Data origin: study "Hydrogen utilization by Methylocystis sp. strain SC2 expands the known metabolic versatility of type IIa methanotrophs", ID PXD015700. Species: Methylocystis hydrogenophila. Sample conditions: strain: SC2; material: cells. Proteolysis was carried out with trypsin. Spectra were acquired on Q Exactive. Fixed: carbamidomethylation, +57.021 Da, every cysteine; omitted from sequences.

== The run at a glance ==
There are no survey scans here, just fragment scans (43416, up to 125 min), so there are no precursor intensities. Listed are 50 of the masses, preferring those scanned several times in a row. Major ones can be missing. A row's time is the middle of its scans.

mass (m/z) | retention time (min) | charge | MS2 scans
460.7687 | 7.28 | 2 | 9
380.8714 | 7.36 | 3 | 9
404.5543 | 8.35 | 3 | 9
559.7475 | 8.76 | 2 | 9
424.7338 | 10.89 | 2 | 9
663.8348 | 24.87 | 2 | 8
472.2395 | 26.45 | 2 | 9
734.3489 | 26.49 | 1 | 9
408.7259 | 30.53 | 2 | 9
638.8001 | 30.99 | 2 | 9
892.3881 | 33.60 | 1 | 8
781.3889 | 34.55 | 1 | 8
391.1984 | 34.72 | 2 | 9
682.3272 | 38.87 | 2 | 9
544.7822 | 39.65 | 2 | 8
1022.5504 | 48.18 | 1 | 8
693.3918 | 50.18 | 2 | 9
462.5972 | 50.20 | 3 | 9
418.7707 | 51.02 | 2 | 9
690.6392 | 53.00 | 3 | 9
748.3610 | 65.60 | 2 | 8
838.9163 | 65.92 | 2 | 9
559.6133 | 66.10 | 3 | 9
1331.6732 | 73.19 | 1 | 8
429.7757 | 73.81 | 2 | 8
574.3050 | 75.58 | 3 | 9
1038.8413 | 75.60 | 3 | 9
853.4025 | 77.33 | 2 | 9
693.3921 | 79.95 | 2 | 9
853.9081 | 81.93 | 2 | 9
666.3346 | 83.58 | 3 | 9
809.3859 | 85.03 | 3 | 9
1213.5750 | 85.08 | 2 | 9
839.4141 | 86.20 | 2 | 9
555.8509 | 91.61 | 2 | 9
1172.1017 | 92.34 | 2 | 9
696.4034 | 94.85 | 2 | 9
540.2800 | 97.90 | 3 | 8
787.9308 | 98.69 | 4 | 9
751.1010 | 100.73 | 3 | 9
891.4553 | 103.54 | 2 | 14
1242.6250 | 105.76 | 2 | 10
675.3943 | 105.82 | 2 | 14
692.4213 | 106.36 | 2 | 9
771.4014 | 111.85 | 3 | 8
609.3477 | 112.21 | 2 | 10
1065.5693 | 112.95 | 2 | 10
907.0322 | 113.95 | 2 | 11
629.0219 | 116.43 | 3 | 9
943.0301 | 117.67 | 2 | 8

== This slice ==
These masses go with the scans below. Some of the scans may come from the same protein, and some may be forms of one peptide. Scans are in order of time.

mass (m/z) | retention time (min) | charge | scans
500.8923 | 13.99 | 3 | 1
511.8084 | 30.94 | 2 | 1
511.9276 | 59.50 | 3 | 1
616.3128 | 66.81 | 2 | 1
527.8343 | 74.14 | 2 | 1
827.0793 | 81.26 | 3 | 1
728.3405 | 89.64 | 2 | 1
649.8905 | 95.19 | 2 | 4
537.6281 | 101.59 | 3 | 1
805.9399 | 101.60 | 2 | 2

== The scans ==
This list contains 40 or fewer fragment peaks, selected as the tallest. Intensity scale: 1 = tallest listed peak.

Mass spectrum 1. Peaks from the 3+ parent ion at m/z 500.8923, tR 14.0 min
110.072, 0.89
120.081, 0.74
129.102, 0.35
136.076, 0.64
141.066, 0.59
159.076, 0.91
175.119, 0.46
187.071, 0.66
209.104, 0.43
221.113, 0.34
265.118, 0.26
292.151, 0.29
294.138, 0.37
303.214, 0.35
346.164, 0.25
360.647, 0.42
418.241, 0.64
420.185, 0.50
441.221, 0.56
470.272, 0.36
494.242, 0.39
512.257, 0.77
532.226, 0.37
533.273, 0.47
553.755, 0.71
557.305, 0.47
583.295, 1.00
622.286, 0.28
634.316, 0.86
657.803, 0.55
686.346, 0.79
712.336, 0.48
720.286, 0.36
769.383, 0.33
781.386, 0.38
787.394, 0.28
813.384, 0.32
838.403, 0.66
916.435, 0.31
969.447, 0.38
Matched peaks: 303.214 [y2], 418.241 [y3], 533.273 [y4], 634.316 [y5], 781.386 [y6], 838.403 [y7], 969.447 [y8], 553.755 [y9^2], 622.286 [y10^2], 657.803 [y11^2], 187.071 [b2], 532.226 [b5], 720.286 [b7], 360.647 [b7^2], 129.102 [y1-H2O], 159.076 [a2], 209.104 [internal-AH], 346.164 [internal-AHH], 110.072 [imm(H)], 120.081 [imm(F)]
Peptide matches:
#1 GEAHHMGFTDDRK [99%]
Source protein: Methanethiol oxidase (F7D13_05165, A0ABX6EF99, Methylocystis rosea)

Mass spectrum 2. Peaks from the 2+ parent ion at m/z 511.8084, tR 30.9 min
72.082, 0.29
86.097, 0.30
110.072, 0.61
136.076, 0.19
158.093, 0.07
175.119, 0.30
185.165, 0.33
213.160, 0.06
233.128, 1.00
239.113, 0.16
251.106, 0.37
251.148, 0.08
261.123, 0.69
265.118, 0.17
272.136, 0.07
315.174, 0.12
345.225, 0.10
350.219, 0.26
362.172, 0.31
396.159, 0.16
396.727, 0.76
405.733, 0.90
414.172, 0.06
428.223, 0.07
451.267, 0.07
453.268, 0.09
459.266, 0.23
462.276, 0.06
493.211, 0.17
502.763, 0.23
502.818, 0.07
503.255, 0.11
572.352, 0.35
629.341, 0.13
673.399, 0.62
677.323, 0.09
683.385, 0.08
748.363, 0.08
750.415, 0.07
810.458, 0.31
Matched peaks: 175.119 [y1], 459.266 [y5], 572.352 [y6], 673.399 [y7], 810.458 [y8], 405.733 [y8^2], 462.276 [y9^2], 213.160 [b2], 350.219 [b3], 451.267 [b4], 158.093 [y1-NH3], 272.136 [y3-NH3], 396.727 [y8-H2O^2], 453.268 [y9-H2O^2], 185.165 [a2], 239.113 [internal-HT], 251.148 [internal-IH], 72.082 [imm(V)], 86.097 [imm(L/I)], 110.072 [imm(H)]
Peptide matches:
#1 VIHTIAVGGR [99%]
Source protein: Methanethiol oxidase (F7D13_05165, A0ABX6EF99, Methylocystis rosea)

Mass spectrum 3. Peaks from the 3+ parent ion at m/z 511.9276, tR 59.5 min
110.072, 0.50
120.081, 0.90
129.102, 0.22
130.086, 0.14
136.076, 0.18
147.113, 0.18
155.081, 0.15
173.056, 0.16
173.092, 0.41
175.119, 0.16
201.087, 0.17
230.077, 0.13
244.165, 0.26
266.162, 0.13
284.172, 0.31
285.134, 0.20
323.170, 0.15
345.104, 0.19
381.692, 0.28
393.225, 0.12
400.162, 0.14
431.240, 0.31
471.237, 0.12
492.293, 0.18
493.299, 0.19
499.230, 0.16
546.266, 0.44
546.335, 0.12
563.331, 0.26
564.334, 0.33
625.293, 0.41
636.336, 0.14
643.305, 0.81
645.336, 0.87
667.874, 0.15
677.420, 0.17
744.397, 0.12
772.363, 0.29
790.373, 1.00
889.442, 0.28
Matched peaks: 147.113 [y1], 284.172 [y2], 431.240 [y3], 546.266 [y4], 645.336 [y5], 323.170 [y5^2], 744.397 [y6], 643.305 [b5], 790.373 [b6], 889.442 [b7], 129.102 [y1-H2O], 130.086 [y1-NH3], 266.162 [y2-H2O], 625.293 [b5-H2O], 772.363 [b6-H2O], 285.134 [internal-FH], 400.162 [internal-DFH], 499.230 [internal-VDFH], 110.072 [imm(H)], 120.081 [imm(F)]
Peptide matches:
#1 ELREDFVVDFHK [99%]
Source protein: Methanethiol oxidase (F7D13_05165, A0ABX6EF99, Methylocystis rosea)

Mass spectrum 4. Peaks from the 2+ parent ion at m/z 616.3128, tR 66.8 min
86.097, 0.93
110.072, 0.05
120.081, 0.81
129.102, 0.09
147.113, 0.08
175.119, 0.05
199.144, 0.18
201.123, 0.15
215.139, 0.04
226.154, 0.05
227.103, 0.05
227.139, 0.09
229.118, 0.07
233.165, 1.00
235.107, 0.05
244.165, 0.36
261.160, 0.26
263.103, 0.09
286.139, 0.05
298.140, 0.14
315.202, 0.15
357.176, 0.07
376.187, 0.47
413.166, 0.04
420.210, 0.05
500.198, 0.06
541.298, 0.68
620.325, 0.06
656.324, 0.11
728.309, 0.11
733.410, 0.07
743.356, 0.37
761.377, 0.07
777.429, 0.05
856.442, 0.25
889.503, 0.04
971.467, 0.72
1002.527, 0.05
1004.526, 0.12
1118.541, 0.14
Matched peaks: 147.113 [y1], 244.165 [y2], 315.202 [y3], 541.298 [y5], 656.324 [y6], 743.356 [y7], 856.442 [y8], 971.467 [y9], 1118.541 [y10], 261.160 [b2], 376.187 [b3], 129.102 [y1-H2O], 226.154 [y2-H2O], 227.139 [y2-NH3], 420.210 [y8-NH3^2], 233.165 [a2], 201.123 [internal-LS], 227.103 [internal-PE], 229.118 [internal-DL], 235.107 [internal-FD-CO], 263.103 [internal-FD], 298.140 [internal-PEA], 413.166 [internal-N(+0.98)PEA], 86.097 [imm(L/I)], 120.081 [imm(F)]
Peptide matches:
#1 LFDLSN(+0.98)PEAPK [99%]
Source protein: Methanethiol oxidase (F7D13_05165, A0ABX6EF99, Methylocystis rosea)

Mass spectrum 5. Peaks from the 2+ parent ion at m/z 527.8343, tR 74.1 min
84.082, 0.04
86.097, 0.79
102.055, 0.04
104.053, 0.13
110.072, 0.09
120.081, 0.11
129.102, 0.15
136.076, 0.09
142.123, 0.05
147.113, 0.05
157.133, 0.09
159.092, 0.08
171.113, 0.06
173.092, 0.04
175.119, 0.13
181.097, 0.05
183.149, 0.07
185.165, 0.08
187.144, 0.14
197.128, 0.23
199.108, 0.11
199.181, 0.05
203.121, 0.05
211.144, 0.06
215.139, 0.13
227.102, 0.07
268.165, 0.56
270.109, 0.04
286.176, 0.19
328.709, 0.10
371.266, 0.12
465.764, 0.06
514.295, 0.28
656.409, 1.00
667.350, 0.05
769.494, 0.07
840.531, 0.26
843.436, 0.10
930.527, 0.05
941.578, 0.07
Matched peaks: 175.119 [y1], 656.409 [y6], 328.709 [y6^2], 769.494 [y7], 840.531 [y8], 941.578 [y9], 215.139 [b2], 286.176 [b3], 197.128 [b2-H2O], 268.165 [b3-H2O], 187.144 [a2], 173.092 [internal-TA], 183.149 [internal-IP-CO], 211.144 [internal-IP], 86.097 [imm(L/I)]
Peptide matches:
#1 ITAIPLIASR [99%]
Source protein: LysR family transcriptional regulator (F7D13_11075, A0ABX6EIB7, Methylocystis rosea)

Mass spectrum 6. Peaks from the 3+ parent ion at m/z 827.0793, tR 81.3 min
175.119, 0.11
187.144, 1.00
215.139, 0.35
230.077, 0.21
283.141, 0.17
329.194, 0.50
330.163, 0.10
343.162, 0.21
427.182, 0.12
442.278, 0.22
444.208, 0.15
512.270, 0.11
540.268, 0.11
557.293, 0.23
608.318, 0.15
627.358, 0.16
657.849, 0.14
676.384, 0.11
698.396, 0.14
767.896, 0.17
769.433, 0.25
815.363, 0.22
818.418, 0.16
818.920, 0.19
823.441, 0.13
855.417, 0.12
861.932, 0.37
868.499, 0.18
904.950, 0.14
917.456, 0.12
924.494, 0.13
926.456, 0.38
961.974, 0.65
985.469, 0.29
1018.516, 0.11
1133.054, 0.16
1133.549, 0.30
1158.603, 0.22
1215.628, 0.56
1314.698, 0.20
Matched peaks: 175.119 [y1], 329.194 [y3], 442.278 [y4], 676.384 [y6], 823.441 [y7], 924.494 [y8], 1158.603 [y10], 1215.628 [y11], 608.318 [y11^2], 1314.698 [y12], 657.849 [y12^2], 767.896 [y14^2], 818.418 [y15^2], 861.932 [y16^2], 926.456 [y17^2], 961.974 [y18^2], 1018.516 [y19^2], 1133.054 [y21^2], 215.139 [b2], 330.163 [b3], 444.208 [b4], 557.293 [b5], 917.456 [y17-H2O^2], 427.182 [b4-NH3], 540.268 [b5-NH3], 187.144 [a2], 230.077 [internal-DN], 343.162 [internal-IDN], 818.920 [y15^2 13C], 1133.549 [y21^2 13C]
Peptide matches:
#1 TIDNLAESTGYVGPHTFYALPGR [99%]
Source protein: Methanethiol oxidase (F7D13_05165, A0ABX6EF99, Methylocystis rosea)

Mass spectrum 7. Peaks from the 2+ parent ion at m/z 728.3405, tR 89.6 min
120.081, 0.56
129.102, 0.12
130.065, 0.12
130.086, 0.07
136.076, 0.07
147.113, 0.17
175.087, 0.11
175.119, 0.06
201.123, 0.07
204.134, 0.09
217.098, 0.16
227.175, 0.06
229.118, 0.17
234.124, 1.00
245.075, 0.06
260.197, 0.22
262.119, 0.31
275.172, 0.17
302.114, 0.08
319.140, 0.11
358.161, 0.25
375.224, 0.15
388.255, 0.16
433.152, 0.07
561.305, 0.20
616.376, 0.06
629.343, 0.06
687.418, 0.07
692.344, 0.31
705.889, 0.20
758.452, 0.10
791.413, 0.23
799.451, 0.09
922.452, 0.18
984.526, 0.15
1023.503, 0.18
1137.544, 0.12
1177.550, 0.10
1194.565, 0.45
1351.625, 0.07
Matched peaks: 147.113 [y1], 260.197 [y2], 375.224 [y3], 561.305 [y4], 692.344 [y5], 791.413 [y6], 922.452 [y7], 1023.503 [y8], 1137.544 [y9], 1194.565 [y10], 262.119 [b2], 319.140 [b3], 129.102 [y1-H2O], 130.086 [y1-NH3], 302.114 [b3-NH3], 234.124 [a2], 201.123 [internal-DL-CO], 229.118 [internal-DL], 433.152 [internal-MWD], 120.081 [imm(F)]
Peptide matches:
#1 NFGNTMVMWDLK [99%]
Source protein: Methanethiol oxidase (F7D13_05165, A0ABX6EF99, Methylocystis rosea)

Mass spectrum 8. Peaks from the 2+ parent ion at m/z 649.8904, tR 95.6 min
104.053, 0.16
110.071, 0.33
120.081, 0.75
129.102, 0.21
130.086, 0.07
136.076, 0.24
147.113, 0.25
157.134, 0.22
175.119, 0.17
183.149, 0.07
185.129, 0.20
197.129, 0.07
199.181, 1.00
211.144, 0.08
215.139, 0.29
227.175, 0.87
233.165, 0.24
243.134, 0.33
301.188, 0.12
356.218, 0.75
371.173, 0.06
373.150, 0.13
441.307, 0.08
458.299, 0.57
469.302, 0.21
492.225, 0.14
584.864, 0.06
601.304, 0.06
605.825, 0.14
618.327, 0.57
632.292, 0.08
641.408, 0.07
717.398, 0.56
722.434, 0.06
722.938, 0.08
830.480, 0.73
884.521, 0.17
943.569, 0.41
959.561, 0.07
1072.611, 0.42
Matched peaks: 147.113 [y1], 458.299 [y4], 618.327 [y5], 717.398 [y6], 830.480 [y7], 943.569 [y8], 1072.611 [y9], 227.175 [b2], 356.218 [b3], 469.302 [b4], 129.102 [y1-H2O], 130.086 [y1-NH3], 601.304 [y5-NH3], 199.181 [a2], 441.307 [a4], 183.149 [internal-PL-CO], 197.129 [internal-LT-H2O], 211.144 [internal-PL], 215.139 [internal-LT], 243.134 [internal-LE], 371.173 [internal-CPL]
Peptide matches:
#1 LLEILVCPLTK [99%]
Source protein: UPF0434 protein EHO51_04640 (EHO51_04640, A0A3G8M2A4, Methylocystis rosea)

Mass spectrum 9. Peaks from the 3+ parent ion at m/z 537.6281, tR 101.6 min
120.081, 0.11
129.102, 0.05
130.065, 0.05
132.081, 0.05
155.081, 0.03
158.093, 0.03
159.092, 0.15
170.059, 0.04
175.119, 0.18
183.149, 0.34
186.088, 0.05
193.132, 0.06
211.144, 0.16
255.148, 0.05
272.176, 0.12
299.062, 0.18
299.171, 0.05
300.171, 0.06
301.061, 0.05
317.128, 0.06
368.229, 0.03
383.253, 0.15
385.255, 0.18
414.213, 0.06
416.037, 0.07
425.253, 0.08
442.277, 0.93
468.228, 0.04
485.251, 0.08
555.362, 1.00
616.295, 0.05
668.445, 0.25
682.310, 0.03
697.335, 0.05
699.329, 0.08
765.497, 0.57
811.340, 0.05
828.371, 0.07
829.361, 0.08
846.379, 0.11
Matched peaks: 175.119 [y1], 385.255 [y3], 193.132 [y3^2], 442.277 [y4], 555.362 [y5], 668.445 [y6], 765.497 [y7], 383.253 [y7^2], 300.171 [b2], 414.213 [b3], 485.251 [b4], 616.295 [b5], 846.379 [b7], 158.093 [y1-NH3], 368.229 [y3-NH3], 425.253 [y4-NH3], 468.228 [b4-NH3], 699.329 [b6-H2O], 828.371 [b7-H2O], 829.361 [b7-NH3], 272.176 [a2], 155.081 [internal-GP], 183.149 [internal-PL-CO], 186.088 [internal-NA], 211.144 [internal-PL], 299.171 [internal-LNA], 317.128 [internal-NAM], 159.092 [imm(W)]
Peptide matches:
#1 WLNAMTEPLLGPIR [99%]
Source protein: YggT family protein (EHO51_06310, A0A3G8M5D8, Methylocystis rosea)

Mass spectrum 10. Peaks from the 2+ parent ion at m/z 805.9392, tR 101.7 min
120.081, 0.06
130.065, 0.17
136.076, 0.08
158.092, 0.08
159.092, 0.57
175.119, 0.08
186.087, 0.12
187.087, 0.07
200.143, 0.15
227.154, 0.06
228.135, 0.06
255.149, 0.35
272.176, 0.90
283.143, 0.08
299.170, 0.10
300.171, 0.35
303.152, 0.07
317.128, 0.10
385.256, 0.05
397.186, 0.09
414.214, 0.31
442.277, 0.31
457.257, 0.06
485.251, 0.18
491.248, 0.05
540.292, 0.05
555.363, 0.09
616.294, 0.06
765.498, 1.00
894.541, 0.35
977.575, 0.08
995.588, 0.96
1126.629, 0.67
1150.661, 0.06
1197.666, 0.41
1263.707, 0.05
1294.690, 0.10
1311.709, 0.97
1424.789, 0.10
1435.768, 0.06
The same neutral mass as scan 9, at another charge and at about the same time. Shared peaks include that scan's b3, b4, b5, y1, y3, y4, y5 and y7.
Matched peaks: 175.119 [y1], 385.256 [y3], 442.277 [y4], 555.363 [y5], 765.498 [y7], 894.541 [y8], 995.588 [y9], 1126.629 [y10], 1197.666 [y11], 1311.709 [y12], 1424.789 [y13], 300.171 [b2], 414.214 [b3], 485.251 [b4], 616.294 [b5], 158.092 [y1-NH3], 977.575 [y9-H2O], 1294.690 [y12-NH3], 397.186 [b3-NH3], 272.176 [a2], 457.257 [a4], 186.087 [internal-NA], 228.135 [internal-LN], 299.170 [internal-LNA], 317.128 [internal-NAM], 159.092 [imm(W)]
Peptide matches:
#1 WLNAMTEPLLGPIR [98%]
Source protein: YggT family protein (EHO51_06310, A0A3G8M5D8, Methylocystis rosea)

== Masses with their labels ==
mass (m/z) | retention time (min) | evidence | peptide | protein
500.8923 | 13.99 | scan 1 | GEAHHMGFTDDRK | Methanethiol oxidase (A0ABX6EF99)
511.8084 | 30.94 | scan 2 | VIHTIAVGGR | Methanethiol oxidase (A0ABX6EF99)
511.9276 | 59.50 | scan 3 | ELREDFVVDFHK | Methanethiol oxidase (A0ABX6EF99)
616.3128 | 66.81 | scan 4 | LFDLSN(+0.98)PEAPK | Methanethiol oxidase (A0ABX6EF99)
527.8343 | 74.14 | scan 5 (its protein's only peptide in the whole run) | ITAIPLIASR | LysR family transcriptional regulator (A0ABX6EIB7) (rests on one peptide)
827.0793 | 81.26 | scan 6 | TIDNLAESTGYVGPHTFYALPGR | Methanethiol oxidase (A0ABX6EF99)
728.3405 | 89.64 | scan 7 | NFGNTMVMWDLK | Methanethiol oxidase (A0ABX6EF99)
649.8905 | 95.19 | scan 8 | LLEILVCPLTK | UPF0434 protein EHO51_04640 (A0A3G8M2A4)
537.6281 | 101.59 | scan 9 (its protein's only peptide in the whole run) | WLNAMTEPLLGPIR | YggT family protein (A0A3G8M5D8) (rests on one peptide)
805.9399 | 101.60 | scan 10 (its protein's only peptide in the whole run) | WLNAMTEPLLGPIR | YggT family protein (A0A3G8M5D8) (rests on one peptide)

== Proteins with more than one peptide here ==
- Scans 1, 2, 3, 4, 6 and 7: 6 peptides of Methanethiol oxidase (F7D13_05165, A0ABX6EF99, Methylocystis rosea). These scans cover residues 76-98, 127-149, 231-242, 332-342 and 395-406 of its 427 residues.